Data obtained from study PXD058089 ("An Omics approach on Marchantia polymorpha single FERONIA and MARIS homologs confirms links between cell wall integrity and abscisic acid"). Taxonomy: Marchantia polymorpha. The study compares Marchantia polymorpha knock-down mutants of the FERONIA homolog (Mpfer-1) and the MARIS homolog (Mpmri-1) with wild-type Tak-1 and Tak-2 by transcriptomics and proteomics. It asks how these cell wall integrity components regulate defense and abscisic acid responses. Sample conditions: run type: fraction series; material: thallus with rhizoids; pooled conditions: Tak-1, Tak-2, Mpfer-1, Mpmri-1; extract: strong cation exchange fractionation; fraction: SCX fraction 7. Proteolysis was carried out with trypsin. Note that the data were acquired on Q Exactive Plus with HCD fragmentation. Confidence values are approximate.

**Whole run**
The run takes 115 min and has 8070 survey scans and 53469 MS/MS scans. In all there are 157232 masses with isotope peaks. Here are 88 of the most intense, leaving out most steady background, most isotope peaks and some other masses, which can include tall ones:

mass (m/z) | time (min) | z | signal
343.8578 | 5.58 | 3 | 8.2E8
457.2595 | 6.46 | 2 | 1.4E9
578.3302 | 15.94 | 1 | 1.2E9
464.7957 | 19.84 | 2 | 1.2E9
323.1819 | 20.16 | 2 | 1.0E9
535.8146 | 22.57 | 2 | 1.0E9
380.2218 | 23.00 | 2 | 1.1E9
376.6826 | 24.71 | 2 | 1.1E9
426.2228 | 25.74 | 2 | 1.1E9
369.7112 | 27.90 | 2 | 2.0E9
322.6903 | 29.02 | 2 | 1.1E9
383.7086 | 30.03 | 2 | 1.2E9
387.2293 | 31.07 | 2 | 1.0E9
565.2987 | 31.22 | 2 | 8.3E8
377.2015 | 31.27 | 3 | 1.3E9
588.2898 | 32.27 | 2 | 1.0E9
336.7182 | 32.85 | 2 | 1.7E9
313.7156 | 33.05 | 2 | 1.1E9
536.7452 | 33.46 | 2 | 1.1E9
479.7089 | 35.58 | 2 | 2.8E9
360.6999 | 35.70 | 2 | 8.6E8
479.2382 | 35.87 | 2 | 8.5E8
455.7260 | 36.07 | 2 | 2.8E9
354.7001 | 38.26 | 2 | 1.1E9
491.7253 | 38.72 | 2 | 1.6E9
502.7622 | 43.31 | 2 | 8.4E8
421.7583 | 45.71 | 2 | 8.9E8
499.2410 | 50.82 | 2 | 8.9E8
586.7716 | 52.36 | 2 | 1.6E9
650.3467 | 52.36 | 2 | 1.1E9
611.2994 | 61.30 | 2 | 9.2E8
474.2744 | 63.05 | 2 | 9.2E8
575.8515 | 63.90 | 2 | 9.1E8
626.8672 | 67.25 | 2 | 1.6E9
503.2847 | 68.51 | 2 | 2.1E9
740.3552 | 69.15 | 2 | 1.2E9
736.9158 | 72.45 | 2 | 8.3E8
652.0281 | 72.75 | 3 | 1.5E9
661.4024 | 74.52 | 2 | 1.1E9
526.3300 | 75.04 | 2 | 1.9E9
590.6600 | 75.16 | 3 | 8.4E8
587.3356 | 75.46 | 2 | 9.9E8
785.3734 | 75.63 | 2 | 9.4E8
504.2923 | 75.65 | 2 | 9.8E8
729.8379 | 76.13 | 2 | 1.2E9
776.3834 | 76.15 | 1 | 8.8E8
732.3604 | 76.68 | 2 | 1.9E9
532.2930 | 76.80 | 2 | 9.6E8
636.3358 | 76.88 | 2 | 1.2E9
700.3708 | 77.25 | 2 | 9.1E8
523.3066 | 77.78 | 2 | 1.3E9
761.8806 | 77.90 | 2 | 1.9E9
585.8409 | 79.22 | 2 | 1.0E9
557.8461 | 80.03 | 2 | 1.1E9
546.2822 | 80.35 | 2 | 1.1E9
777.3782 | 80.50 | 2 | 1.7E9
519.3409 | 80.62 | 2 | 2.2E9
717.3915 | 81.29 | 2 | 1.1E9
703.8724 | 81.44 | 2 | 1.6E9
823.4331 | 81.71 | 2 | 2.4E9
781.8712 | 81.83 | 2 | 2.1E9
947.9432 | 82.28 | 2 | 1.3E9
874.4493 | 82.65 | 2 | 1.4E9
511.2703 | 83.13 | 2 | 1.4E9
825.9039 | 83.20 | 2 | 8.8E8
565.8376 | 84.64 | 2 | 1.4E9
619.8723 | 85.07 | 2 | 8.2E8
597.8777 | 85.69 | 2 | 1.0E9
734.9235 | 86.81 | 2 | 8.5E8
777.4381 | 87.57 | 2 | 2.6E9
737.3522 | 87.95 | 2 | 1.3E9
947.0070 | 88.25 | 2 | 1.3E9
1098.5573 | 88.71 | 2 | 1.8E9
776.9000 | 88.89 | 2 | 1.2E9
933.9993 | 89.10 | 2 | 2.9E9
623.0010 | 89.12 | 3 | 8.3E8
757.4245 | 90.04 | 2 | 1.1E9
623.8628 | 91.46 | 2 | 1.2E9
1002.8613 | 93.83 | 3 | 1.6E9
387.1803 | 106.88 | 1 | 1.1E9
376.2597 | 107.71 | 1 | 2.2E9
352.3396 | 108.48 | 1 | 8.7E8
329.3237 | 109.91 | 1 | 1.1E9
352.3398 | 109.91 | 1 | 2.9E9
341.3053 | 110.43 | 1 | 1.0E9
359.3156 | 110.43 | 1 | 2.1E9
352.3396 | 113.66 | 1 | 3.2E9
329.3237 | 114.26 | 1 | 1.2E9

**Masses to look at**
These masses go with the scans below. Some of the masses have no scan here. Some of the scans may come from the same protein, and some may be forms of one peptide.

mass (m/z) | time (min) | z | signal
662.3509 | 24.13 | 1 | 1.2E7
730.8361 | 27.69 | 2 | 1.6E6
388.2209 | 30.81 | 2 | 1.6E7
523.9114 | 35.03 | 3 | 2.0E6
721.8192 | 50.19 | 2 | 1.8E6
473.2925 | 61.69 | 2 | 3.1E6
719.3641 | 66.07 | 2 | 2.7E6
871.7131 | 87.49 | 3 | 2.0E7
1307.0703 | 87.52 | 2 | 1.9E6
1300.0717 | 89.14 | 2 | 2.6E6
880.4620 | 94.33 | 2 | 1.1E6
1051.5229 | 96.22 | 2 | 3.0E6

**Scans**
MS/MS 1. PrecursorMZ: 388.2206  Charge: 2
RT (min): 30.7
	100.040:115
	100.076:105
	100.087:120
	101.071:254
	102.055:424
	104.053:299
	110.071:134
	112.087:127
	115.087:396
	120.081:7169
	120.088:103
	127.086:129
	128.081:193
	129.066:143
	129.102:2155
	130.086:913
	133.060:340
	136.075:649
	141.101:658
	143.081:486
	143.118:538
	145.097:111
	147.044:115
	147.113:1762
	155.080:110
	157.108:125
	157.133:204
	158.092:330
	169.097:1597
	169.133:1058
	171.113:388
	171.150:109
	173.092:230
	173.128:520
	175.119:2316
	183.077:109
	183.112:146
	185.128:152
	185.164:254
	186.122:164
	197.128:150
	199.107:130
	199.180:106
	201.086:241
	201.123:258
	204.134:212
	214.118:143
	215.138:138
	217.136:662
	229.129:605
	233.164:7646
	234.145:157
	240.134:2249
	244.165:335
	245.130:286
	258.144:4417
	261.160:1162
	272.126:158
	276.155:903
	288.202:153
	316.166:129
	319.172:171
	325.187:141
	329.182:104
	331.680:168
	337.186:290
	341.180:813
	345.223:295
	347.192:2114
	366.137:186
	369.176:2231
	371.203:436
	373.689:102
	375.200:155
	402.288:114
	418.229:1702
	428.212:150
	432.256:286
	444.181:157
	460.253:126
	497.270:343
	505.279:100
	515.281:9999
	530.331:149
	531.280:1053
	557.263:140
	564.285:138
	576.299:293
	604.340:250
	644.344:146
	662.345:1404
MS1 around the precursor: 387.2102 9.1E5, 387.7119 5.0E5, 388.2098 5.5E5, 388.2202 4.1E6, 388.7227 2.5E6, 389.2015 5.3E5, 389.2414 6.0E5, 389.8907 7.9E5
Peak assignments: 147.113 (y1), 276.155 (y2), 347.192 (y3), 418.229 (y4), 515.281 (y5), 258.144 (y5^2), 662.345 (y6), 331.680 (y6^2), 261.160 (b2), 129.102 (y1-H2O), 130.086 (y1-NH3), 329.182 (y3-H2O), 497.270 (y5-H2O), 644.344 (y6-H2O), 233.164 (a2), 115.087 (internal-AA-CO), 141.101 (internal-PA-CO), 143.081 (internal-AA), 169.097 (internal-PA), 173.092 (internal-AE-CO), 183.077 (internal-AE-H2O), 201.086 (internal-AE), 240.134 (internal-PAA), 245.130 (internal-FP), 272.126 (internal-AAE), 316.166 (internal-FPA), 369.176 (internal-PAAE), 102.055 (E immonium), 120.081 (F immonium)
Putative IDs:
* IFPAAEK (prob. 0.99)
From: RNA helicase (AXG93_1923s1700, A0A176VDJ7)

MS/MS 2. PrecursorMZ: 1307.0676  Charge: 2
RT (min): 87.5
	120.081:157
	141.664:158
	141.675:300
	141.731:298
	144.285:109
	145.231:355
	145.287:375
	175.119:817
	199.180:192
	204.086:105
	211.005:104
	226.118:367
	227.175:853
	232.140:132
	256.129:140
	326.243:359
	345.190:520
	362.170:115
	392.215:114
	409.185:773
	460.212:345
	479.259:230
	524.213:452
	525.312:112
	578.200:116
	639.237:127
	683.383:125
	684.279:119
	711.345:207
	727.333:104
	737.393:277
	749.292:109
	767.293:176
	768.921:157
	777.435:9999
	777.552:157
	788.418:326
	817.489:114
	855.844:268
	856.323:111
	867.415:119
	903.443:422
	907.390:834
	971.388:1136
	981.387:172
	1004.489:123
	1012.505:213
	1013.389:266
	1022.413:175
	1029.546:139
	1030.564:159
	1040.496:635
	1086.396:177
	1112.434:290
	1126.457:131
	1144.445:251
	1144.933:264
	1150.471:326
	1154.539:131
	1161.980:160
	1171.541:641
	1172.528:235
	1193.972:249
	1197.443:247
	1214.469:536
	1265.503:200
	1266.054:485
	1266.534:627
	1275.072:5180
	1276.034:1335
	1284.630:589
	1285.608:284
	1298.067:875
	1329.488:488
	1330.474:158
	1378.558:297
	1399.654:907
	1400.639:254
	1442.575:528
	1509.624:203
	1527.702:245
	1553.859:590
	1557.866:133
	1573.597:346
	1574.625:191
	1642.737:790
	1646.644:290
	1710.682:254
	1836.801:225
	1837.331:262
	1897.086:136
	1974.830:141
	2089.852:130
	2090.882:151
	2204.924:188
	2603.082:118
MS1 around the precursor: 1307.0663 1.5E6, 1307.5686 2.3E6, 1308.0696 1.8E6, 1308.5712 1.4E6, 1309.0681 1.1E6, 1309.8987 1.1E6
Peak assignments: 175.119 (y1), 409.185 (y3), 524.213 (y4), 639.237 (y5), 767.293 (y6), 971.388 (y8), 1086.396 (y9), 1214.469 (y10), 1329.488 (y11), 1442.575 (y12), 1573.597 (y13), 1710.682 (y14), 855.844 (y14^2), 1013.389 (y17^2), 1144.445 (y19^2), 1193.972 (y20^2), 227.175 (b2), 326.243 (b3), 788.418 (b7), 903.443 (b8), 1040.496 (b9), 1171.541 (b10), 1284.630 (b11), 1399.654 (b12), 1527.702 (b13), 1642.737 (b14), 2204.924 (b19), 345.190 (y3-CH4SO), 460.212 (y4-CH4SO), 749.292 (y6-H2O), 907.390 (y8-CH4SO), 1022.413 (y9-CH4SO), 1150.471 (y10-CH4SO), 1197.443 (y10-NH3), 1265.503 (y11-CH4SO), 1509.624 (y13-CH4SO), 1161.980 (y20-CH4SO^2), 199.180 (a2), 1012.505 (a9), 1298.067 (precursor-H2O^2), 362.170 (internal-VFD), 120.081 (F immonium)
Putative IDs:
* ILVFDEADHMLDQDGFQDDSM[Oxidation]R (prob. 0.99)
From: RNA helicase (AXG93_1923s1700, A0A176VDJ7)

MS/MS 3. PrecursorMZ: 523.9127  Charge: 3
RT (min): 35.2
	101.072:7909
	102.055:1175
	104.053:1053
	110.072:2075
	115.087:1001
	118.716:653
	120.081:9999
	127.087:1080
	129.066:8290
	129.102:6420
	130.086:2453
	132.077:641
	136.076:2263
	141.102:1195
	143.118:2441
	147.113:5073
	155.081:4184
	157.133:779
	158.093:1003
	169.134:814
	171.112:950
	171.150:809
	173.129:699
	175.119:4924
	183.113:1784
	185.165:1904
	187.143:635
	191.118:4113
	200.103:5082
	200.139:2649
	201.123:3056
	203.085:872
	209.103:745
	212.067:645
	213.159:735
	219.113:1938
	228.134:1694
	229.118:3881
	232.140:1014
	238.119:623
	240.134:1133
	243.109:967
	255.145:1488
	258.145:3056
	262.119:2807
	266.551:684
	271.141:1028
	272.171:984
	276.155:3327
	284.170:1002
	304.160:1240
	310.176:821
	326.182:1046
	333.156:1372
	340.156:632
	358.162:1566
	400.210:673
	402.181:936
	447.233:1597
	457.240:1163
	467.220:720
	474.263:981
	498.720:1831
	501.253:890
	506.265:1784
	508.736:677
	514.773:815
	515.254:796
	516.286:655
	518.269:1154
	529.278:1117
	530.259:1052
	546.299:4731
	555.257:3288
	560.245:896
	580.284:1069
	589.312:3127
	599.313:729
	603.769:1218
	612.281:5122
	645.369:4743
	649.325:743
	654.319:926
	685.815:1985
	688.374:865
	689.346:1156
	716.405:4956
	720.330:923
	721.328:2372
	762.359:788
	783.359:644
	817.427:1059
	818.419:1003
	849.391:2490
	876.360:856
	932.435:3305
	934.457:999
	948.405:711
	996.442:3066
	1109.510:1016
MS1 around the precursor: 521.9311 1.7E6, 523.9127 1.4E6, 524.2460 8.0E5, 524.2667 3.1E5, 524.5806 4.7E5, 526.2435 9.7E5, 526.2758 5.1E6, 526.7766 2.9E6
Peak assignments: 147.113 (y1), 276.155 (y2), 762.359 (y6), 849.391 (y7), 996.442 (y8), 498.720 (y8^2), 1109.510 (y9), 555.257 (y9^2), 612.281 (y10^2), 685.815 (y11^2), 129.066 (b2), 200.103 (b3), 721.328 (b7), 129.102 (y1-H2O), 130.086 (y1-NH3), 258.145 (y2-H2O), 932.435 (y8-CH4SO), 580.284 (y10-CH4SO^2), 603.769 (y10-NH3^2), 101.072 (a2), 333.156 (internal-AFN), 102.055 (E immonium), 104.053 (M immonium), 120.081 (F immonium)
Putative IDs:
* GAAFNLM[Oxidation]SNEKDEK (prob. 0.99)
From: RNA helicase (AXG93_1923s1700, A0A176VDJ7)
Likely interfering peptide: AGAMAVVTNGR, charge 2, m/z 523.77; its peaks: 175.119 (y1), 232.140 (y2), 402.181 (b5), 447.233 (y4), 546.299 (y5), 645.369 (y6), 716.405 (y7)

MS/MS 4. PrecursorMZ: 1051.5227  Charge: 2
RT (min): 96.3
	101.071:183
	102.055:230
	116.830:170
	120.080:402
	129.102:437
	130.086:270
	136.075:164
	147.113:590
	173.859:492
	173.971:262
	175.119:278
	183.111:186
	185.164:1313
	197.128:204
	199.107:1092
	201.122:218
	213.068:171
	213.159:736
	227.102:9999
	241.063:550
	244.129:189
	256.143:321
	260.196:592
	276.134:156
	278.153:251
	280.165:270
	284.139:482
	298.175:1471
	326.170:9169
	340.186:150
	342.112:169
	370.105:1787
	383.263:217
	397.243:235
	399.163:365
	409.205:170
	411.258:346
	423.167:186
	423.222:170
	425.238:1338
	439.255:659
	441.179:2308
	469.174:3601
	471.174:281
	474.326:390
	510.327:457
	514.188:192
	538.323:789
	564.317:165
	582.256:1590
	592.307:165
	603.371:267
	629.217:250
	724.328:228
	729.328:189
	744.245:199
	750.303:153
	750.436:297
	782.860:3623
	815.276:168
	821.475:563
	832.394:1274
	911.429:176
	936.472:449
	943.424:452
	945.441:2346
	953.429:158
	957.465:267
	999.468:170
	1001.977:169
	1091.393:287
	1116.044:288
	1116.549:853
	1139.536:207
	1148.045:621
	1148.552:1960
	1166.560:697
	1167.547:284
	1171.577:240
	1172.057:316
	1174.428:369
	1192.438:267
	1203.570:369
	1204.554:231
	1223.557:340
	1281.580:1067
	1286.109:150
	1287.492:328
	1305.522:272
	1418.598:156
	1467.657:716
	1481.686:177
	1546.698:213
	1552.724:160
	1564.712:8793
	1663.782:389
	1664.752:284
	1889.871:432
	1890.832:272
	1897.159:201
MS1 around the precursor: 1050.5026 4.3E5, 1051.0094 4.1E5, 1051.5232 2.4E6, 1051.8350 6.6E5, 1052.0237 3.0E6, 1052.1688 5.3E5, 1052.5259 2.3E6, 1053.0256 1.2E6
Peak assignments: 147.113 (y1), 260.196 (y2), 474.326 (y4), 603.371 (y5), 750.436 (y6), 821.475 (y7), 1166.560 (y10), 1467.657 (y12), 1564.712 (y13), 782.860 (y13^2), 1663.782 (y14), 832.394 (y14^2), 1889.871 (y16), 945.441 (y16^2), 1001.977 (y17^2), 213.159 (b2), 439.255 (b4), 538.323 (b5), 936.472 (b8), 129.102 (y1-H2O), 130.086 (y1-NH3), 1148.552 (y10-H2O), 1546.698 (y13-H2O), 185.164 (a2), 411.258 (a4), 510.327 (a5), 326.170 (internal-PEV), 340.186 (internal-IPE), 399.163 (internal-PWD), 423.222 (internal-PEVP), 629.217 (internal-PWDDD), 724.328 (internal-PEVPWD), 744.245 (internal-PWDDDD), 102.055 (E immonium), 120.080 (F immonium)
Putative IDs:
* VIPEVPWDDDDAFETILK (prob. 0.99)
From: RNA helicase (AXG93_1923s1700, A0A176VDJ7)

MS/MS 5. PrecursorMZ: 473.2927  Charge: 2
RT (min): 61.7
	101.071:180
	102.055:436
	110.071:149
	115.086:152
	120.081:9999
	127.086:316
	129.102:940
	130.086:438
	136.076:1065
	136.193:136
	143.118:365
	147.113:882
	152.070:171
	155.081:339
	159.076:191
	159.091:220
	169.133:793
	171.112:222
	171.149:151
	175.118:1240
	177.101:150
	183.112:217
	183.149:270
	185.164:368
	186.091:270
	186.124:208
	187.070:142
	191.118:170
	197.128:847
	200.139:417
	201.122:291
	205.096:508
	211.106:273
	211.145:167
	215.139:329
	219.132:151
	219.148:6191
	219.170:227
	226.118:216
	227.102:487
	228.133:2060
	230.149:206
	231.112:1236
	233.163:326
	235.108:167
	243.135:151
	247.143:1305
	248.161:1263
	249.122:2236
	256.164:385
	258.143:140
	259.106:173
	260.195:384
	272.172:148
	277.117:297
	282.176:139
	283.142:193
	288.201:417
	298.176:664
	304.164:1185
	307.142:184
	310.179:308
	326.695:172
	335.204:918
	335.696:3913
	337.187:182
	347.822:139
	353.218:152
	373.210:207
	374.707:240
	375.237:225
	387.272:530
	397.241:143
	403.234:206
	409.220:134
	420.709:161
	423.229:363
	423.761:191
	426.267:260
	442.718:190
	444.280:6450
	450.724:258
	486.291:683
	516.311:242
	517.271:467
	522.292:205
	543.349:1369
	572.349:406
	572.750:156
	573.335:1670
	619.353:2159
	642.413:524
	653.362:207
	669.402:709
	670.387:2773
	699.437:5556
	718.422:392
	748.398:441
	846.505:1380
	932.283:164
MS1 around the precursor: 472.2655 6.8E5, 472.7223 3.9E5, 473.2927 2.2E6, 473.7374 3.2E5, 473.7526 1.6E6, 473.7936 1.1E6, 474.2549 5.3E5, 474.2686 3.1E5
Peak assignments: 147.113 (y1), 248.161 (y2), 444.280 (y4), 543.349 (y5), 642.413 (y6), 699.437 (y7), 846.505 (y8), 423.761 (y8^2), 247.143 (b2), 304.164 (b3), 403.234 (b4), 129.102 (y1-H2O), 130.086 (y1-NH3), 230.149 (y2-H2O), 426.267 (y4-H2O), 219.148 (a2), 375.237 (a4), 169.133 (internal-VP-CO), 177.101 (internal-FG-CO), 183.112 (internal-VT-H2O), 197.128 (internal-VP), 201.122 (internal-VT), 205.096 (internal-FG), 256.164 (internal-GVV), 298.176 (internal-PVT), 353.218 (internal-GVVP), 397.241 (internal-VPVT), 120.081 (F immonium)
Putative IDs:
* VFGVVPVTK (prob. 0.99)
From: Pseudouridine synthase I TruA alpha/beta domain-containing protein (AXG93_3756s1390, A0A176VGR3)

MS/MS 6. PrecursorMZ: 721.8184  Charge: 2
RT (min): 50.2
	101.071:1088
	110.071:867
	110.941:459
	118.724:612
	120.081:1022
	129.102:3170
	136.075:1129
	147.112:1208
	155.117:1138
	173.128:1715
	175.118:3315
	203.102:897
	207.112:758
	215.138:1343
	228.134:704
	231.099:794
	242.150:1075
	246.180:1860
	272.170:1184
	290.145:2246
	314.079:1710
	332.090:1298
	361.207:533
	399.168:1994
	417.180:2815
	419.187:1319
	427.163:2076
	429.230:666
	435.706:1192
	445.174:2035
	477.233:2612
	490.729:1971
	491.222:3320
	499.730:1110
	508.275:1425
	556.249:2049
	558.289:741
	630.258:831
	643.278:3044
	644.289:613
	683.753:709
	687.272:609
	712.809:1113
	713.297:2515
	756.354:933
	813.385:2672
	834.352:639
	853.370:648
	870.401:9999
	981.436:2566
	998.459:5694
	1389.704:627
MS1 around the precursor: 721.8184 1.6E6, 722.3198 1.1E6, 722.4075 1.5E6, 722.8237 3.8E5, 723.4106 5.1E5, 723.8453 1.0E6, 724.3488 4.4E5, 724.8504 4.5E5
Peak assignments: 175.118 (y1), 290.145 (y2), 419.187 (y3), 556.249 (y4), 643.278 (y5), 756.354 (y6), 813.385 (y7), 870.401 (y8), 435.706 (y8^2), 998.459 (y9), 499.730 (y9^2), 332.090 (b3), 445.174 (b4), 630.258 (b6), 687.272 (b7), 853.370 (y8-NH3), 981.436 (y9-NH3), 490.729 (y9-H2O^2), 491.222 (y9-NH3^2), 314.079 (b3-H2O), 427.163 (b4-H2O), 417.180 (a4), 712.809 (precursor-H2O^2), 713.297 (precursor-NH3^2), 228.134 (internal-GGL), 242.150 (internal-IQ), 101.071 (Q immonium), 110.071 (H immonium)
Putative IDs:
* C[Pyro-carbamidomethyl]TSIQGGLSHEDR (prob. 0.70)
From: RNA helicase (AXG93_1923s1700, A0A176VDJ7), if the peptide is right

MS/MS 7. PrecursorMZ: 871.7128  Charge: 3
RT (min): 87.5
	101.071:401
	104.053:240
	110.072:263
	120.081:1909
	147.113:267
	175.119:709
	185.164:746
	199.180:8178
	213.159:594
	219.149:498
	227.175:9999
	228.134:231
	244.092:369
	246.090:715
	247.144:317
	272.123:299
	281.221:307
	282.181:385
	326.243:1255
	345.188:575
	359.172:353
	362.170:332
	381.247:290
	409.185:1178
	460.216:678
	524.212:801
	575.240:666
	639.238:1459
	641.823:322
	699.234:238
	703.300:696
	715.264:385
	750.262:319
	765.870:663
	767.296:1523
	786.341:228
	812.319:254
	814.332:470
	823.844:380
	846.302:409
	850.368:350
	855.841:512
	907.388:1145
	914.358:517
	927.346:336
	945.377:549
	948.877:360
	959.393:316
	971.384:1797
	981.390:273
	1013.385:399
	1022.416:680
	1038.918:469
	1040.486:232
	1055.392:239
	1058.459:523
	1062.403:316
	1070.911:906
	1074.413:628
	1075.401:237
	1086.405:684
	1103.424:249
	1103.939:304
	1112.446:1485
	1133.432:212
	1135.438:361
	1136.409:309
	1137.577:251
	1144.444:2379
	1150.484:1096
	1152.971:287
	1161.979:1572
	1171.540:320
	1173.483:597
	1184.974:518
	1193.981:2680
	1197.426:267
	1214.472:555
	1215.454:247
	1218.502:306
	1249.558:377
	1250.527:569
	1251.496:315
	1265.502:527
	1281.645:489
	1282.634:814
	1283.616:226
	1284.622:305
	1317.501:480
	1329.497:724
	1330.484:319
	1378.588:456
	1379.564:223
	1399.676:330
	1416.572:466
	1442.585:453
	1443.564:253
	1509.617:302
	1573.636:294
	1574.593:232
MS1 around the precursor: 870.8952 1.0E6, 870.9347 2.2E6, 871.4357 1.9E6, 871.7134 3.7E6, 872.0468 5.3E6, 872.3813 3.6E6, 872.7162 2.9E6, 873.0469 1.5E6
The same neutral mass as scan 2, in a different charge state and at about the same time. Shared peaks include that scan's y8, y9, y10, y11, y12, y14^2, y19^2 and y20^2.
Peak assignments: 175.119 (y1), 409.185 (y3), 524.212 (y4), 639.238 (y5), 767.296 (y6), 914.358 (y7), 971.384 (y8), 1086.405 (y9), 1214.472 (y10), 1329.497 (y11), 1442.585 (y12), 1573.636 (y13), 855.841 (y14^2), 948.877 (y16^2), 1070.911 (y18^2), 1144.444 (y19^2), 1193.981 (y20^2), 1250.527 (y21^2), 227.175 (b2), 326.243 (b3), 1171.540 (b10), 1284.622 (b11), 345.188 (y3-CH4SO), 460.216 (y4-CH4SO), 575.240 (y5-CH4SO), 703.300 (y6-CH4SO), 750.262 (y6-NH3), 850.368 (y7-CH4SO), 907.388 (y8-CH4SO), 1022.416 (y9-CH4SO), 1265.502 (y11-CH4SO), 1378.588 (y12-CH4SO), 1509.617 (y13-CH4SO), 823.844 (y14-CH4SO^2), 1038.918 (y18-CH4SO^2), 1062.403 (y18-NH3^2), 1112.446 (y19-CH4SO^2), 1135.438 (y19-H2O^2), 1161.979 (y20-CH4SO^2), 1184.974 (y20-H2O^2), 199.180 (a2), 185.164 (internal-LV-CO), 213.159 (internal-LV), 219.149 (internal-VF-CO), 244.092 (internal-DQ), 247.144 (internal-VF), 362.170 (internal-VFD), 101.071 (Q immonium), 104.053 (M immonium), 110.072 (H immonium), 120.081 (F immonium)
Putative IDs:
* ILVFDEADHMLDQDGFQDDSM[Oxidation]R (prob. 0.99)
From: RNA helicase (AXG93_1923s1700, A0A176VDJ7)

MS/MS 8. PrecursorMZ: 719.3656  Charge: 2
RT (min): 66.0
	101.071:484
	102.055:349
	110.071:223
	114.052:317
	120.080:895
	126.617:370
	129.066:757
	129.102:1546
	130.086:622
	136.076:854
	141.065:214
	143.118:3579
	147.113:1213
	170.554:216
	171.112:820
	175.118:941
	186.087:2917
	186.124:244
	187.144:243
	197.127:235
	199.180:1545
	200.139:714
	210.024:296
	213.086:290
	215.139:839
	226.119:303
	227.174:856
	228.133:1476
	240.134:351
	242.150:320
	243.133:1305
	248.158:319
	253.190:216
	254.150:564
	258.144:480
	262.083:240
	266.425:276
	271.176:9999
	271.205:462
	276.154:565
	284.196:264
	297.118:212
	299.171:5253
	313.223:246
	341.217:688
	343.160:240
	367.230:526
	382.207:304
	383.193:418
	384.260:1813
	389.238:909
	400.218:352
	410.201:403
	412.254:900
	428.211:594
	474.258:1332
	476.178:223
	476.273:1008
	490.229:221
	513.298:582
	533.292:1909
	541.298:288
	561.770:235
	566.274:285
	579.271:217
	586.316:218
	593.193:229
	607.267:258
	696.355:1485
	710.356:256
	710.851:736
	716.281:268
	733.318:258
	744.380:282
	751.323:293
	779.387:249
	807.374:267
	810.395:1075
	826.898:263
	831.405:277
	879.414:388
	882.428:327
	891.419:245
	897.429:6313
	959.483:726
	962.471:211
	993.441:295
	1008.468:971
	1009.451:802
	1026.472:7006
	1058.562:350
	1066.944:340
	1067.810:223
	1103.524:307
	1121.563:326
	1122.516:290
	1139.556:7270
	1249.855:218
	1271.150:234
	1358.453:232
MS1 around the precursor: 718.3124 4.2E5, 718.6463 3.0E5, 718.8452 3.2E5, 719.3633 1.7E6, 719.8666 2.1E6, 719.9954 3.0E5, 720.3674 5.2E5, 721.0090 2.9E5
Peak assignments: 147.113 (y1), 276.154 (y2), 389.238 (y3), 476.273 (y4), 533.292 (y5), 696.355 (y6), 810.395 (y7), 897.429 (y8), 1026.472 (y9), 1139.556 (y10), 129.066 (b2), 186.087 (b3), 299.171 (b4), 412.254 (b5), 541.298 (b6), 129.102 (y1-H2O), 130.086 (y1-NH3), 258.144 (y2-H2O), 879.414 (y8-H2O), 1008.468 (y9-H2O), 1009.451 (y9-NH3), 561.770 (y10-NH3^2), 101.071 (a2), 271.176 (a4), 384.260 (a5), 513.298 (a6), 710.356 (precursor-H2O^2), 710.851 (precursor-NH3^2), 143.118 (internal-GI-CO), 171.112 (internal-GI), 199.180 (internal-IL-CO), 215.139 (internal-LE-CO), 227.174 (internal-IL), 228.133 (internal-GGI), 243.133 (internal-LE), 284.196 (internal-GIL), 341.217 (internal-GGIL), 102.055 (E immonium), 136.076 (Y immonium)
Putative IDs:
* AGGILESNYGSLEK (prob. 0.99)
From: Pseudouridine synthase I TruA alpha/beta domain-containing protein (AXG93_3756s1390, A0A176VGR3)

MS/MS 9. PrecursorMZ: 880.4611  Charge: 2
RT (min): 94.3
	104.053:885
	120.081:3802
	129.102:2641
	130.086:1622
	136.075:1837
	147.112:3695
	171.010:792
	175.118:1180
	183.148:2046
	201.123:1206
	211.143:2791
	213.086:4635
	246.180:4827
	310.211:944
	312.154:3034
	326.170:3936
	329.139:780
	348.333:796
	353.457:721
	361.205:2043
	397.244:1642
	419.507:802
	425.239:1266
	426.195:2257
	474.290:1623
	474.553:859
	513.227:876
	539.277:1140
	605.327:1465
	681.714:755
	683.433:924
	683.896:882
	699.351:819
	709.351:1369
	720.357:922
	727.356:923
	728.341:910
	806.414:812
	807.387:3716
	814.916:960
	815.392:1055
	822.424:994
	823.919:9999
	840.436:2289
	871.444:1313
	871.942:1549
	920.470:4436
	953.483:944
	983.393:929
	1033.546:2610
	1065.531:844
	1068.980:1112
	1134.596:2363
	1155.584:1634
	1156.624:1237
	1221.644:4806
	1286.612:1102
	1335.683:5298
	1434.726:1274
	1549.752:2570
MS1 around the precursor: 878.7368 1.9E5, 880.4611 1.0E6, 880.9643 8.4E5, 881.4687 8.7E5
Peak assignments: 147.112 (y1), 246.180 (y2), 361.205 (y3), 474.290 (y4), 605.327 (y5), 720.357 (y6), 807.387 (y7), 920.470 (y8), 1033.546 (y9), 1134.596 (y10), 1221.644 (y11), 1335.683 (y12), 1434.726 (y13), 1549.752 (y14), 823.919 (y15^2), 211.143 (b2), 326.170 (b3), 425.239 (b4), 539.277 (b5), 727.356 (b7), 840.436 (b8), 1155.584 (b11), 1286.612 (b12), 129.102 (y1-H2O), 130.086 (y1-NH3), 814.916 (y15-H2O^2), 815.392 (y15-NH3^2), 709.351 (b7-H2O), 822.424 (b8-H2O), 183.148 (a2), 397.244 (a4), 871.444 (precursor-H2O^2), 871.942 (precursor-NH3^2), 201.123 (internal-LS), 213.086 (internal-PD), 312.154 (internal-PDV), 426.195 (internal-PDVN), 513.227 (internal-PDVNS), 104.053 (M immonium)
Putative IDs:
* IPDVNSTLLSDMLDVK (prob. 0.99)
From: Pseudouridine synthase I TruA alpha/beta domain-containing protein (AXG93_3756s1390, A0A176VGR3)

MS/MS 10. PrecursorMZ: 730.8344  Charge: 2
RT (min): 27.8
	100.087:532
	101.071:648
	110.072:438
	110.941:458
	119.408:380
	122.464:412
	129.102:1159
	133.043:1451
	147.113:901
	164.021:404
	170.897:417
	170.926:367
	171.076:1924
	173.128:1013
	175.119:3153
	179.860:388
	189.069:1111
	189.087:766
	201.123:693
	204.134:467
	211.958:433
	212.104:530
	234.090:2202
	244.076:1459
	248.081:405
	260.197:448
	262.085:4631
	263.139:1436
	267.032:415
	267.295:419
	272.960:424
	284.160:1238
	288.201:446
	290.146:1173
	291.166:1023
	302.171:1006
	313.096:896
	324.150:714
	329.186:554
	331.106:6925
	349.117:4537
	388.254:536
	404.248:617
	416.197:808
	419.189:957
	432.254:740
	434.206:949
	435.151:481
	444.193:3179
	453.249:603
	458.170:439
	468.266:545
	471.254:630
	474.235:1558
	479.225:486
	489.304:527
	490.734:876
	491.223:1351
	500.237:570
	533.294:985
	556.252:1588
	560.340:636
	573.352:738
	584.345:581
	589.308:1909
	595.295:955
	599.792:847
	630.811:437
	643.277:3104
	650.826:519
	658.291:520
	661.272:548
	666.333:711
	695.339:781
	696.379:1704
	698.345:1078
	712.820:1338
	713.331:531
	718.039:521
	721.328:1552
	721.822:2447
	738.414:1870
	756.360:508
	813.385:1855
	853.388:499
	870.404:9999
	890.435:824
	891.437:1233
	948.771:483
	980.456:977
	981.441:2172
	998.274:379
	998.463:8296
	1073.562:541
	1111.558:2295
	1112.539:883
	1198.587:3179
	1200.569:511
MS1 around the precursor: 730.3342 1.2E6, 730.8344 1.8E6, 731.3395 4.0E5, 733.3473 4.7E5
Peak assignments: 175.119 (y1), 290.146 (y2), 419.189 (y3), 556.252 (y4), 643.277 (y5), 756.360 (y6), 813.385 (y7), 870.404 (y8), 998.463 (y9), 1111.558 (y10), 1198.587 (y11), 599.792 (y11^2), 262.085 (b2), 349.117 (b3), 853.388 (y8-NH3), 980.456 (y9-H2O), 981.441 (y9-NH3), 490.734 (y9-H2O^2), 491.223 (y9-NH3^2), 244.076 (b2-H2O), 331.106 (b3-H2O), 444.193 (b4-H2O), 133.043 (a1), 234.090 (a2), 721.328 (precursor-H2O^2), 721.822 (precursor-NH3^2), 171.076 (internal-TS-H2O), 173.128 (internal-SI-CO), 189.087 (internal-TS), 201.123 (internal-SI), 284.160 (internal-TSI-H2O), 302.171 (internal-TSI), 101.071 (Q immonium), 110.072 (H immonium)
Putative IDs:
* C[Carbamidomethyl]TSIQGGLSHEDR isolated at M+1 (prob. 0.99)
From: RNA helicase (AXG93_1923s1700, A0A176VDJ7)

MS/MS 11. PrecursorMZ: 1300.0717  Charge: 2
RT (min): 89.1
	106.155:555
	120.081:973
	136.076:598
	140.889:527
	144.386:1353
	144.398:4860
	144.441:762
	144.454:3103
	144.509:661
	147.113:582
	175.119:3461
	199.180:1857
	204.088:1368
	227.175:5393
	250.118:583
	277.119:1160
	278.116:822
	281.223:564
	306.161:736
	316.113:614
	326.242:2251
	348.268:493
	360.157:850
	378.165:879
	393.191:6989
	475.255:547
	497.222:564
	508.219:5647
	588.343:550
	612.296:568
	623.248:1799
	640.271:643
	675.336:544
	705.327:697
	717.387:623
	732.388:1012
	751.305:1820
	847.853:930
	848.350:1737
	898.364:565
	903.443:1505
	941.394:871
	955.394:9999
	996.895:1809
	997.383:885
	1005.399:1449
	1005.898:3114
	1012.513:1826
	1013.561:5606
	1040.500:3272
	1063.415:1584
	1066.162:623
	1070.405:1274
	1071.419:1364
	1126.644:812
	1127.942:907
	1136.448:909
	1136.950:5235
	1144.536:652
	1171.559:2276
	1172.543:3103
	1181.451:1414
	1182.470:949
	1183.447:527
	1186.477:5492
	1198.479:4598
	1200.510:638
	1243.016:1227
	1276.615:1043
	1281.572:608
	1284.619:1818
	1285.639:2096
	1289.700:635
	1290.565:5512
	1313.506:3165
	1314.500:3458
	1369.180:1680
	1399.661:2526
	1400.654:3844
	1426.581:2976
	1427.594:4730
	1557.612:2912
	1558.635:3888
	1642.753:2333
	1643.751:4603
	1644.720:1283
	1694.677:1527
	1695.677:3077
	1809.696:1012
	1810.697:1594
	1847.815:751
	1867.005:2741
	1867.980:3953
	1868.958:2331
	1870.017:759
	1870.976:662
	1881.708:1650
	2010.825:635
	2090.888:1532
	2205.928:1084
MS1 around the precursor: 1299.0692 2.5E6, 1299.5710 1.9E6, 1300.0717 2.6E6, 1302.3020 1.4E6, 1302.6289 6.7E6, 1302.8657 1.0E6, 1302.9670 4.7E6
Peak assignments: 175.119 (y1), 306.161 (y2), 393.191 (y3), 508.219 (y4), 623.248 (y5), 751.305 (y6), 898.364 (y7), 955.394 (y8), 1070.405 (y9), 1198.479 (y10), 1313.506 (y11), 1426.581 (y12), 1557.612 (y13), 1694.677 (y14), 847.853 (y14^2), 1809.696 (y15), 1005.399 (y17^2), 1136.448 (y19^2), 227.175 (b2), 326.242 (b3), 588.343 (b5), 717.387 (b6), 903.443 (b8), 1040.500 (b9), 1171.559 (b10), 1284.619 (b11), 1399.661 (b12), 1642.753 (b14), 1181.451 (y10-NH3), 996.895 (y17-NH3^2), 1127.942 (y19-NH3^2), 199.180 (a2), 1012.513 (a9), 1290.565 (precursor-NH3^2), 316.113 (internal-DEA), 360.157 (internal-MLD), 475.255 (internal-LVFD), 120.081 (F immonium), 848.350 (y14^2+i), 1005.898 (y17^2+i), 1136.950 (y19^2+i), 1314.500 (y11+i), 1400.654 (b12+i), 1427.594 (y12+i), 1643.751 (b14+i), 1695.677 (y14+i), 1810.697 (y15+i)
Putative IDs:
* ILVFDEADHMLDQDGFQDDSMR isolated at M+2 (prob. 0.75)
* ILVFDEADHMLDQ[Deamidated]DGFQDDSMR isolated at M+1 (prob. 0.25)
Deamidation and a 13C precursor both add about 1 Da.
From: RNA helicase (AXG93_1923s1700, A0A176VDJ7)

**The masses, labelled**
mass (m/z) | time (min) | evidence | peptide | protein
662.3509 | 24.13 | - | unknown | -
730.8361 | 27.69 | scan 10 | C[Carbamidomethyl]TSIQGGLSHEDR isolated at M+1 | RNA helicase (A0A176VDJ7)
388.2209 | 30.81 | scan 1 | IFPAAEK | RNA helicase (A0A176VDJ7)
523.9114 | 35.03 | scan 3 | GAAFNLM[Oxidation]SNEKDEK | RNA helicase (A0A176VDJ7)
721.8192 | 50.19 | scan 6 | C[Pyro-carbamidomethyl]TSIQGGLSHEDR (uncertain) | RNA helicase (A0A176VDJ7), if the peptide is right
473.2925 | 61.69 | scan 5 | VFGVVPVTK | Pseudouridine synthase I TruA alpha/beta domain-containing protein (A0A176VGR3)
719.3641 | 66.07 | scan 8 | AGGILESNYGSLEK | Pseudouridine synthase I TruA alpha/beta domain-containing protein (A0A176VGR3)
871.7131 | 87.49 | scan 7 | ILVFDEADHMLDQDGFQDDSM[Oxidation]R | RNA helicase (A0A176VDJ7)
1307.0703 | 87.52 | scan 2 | ILVFDEADHMLDQDGFQDDSM[Oxidation]R | RNA helicase (A0A176VDJ7)
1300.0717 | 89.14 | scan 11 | ILVFDEADHMLDQDGFQDDSMR isolated at M+2 (uncertain) | RNA helicase (A0A176VDJ7)
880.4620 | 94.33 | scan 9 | IPDVNSTLLSDMLDVK | Pseudouridine synthase I TruA alpha/beta domain-containing protein (A0A176VGR3)
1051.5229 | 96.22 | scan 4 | VIPEVPWDDDDAFETILK | RNA helicase (A0A176VDJ7)

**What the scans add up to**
- Scans 1, 2, 3, 4, 7, 10 and 11: 5 peptides of RNA helicase (AXG93_1923s1700, A0A176VDJ7). These scans cover residues 295-316, 388-394, 422-434, 501-514 and 526-543 of its 548 residues. Scan 6 may belong here too.
- Scans 5, 8 and 9: 3 peptides of Pseudouridine synthase I TruA alpha/beta domain-containing protein (AXG93_3756s1390, A0A176VGR3). These scans cover residues 195-208, 262-270 and 384-399 of its 680 residues.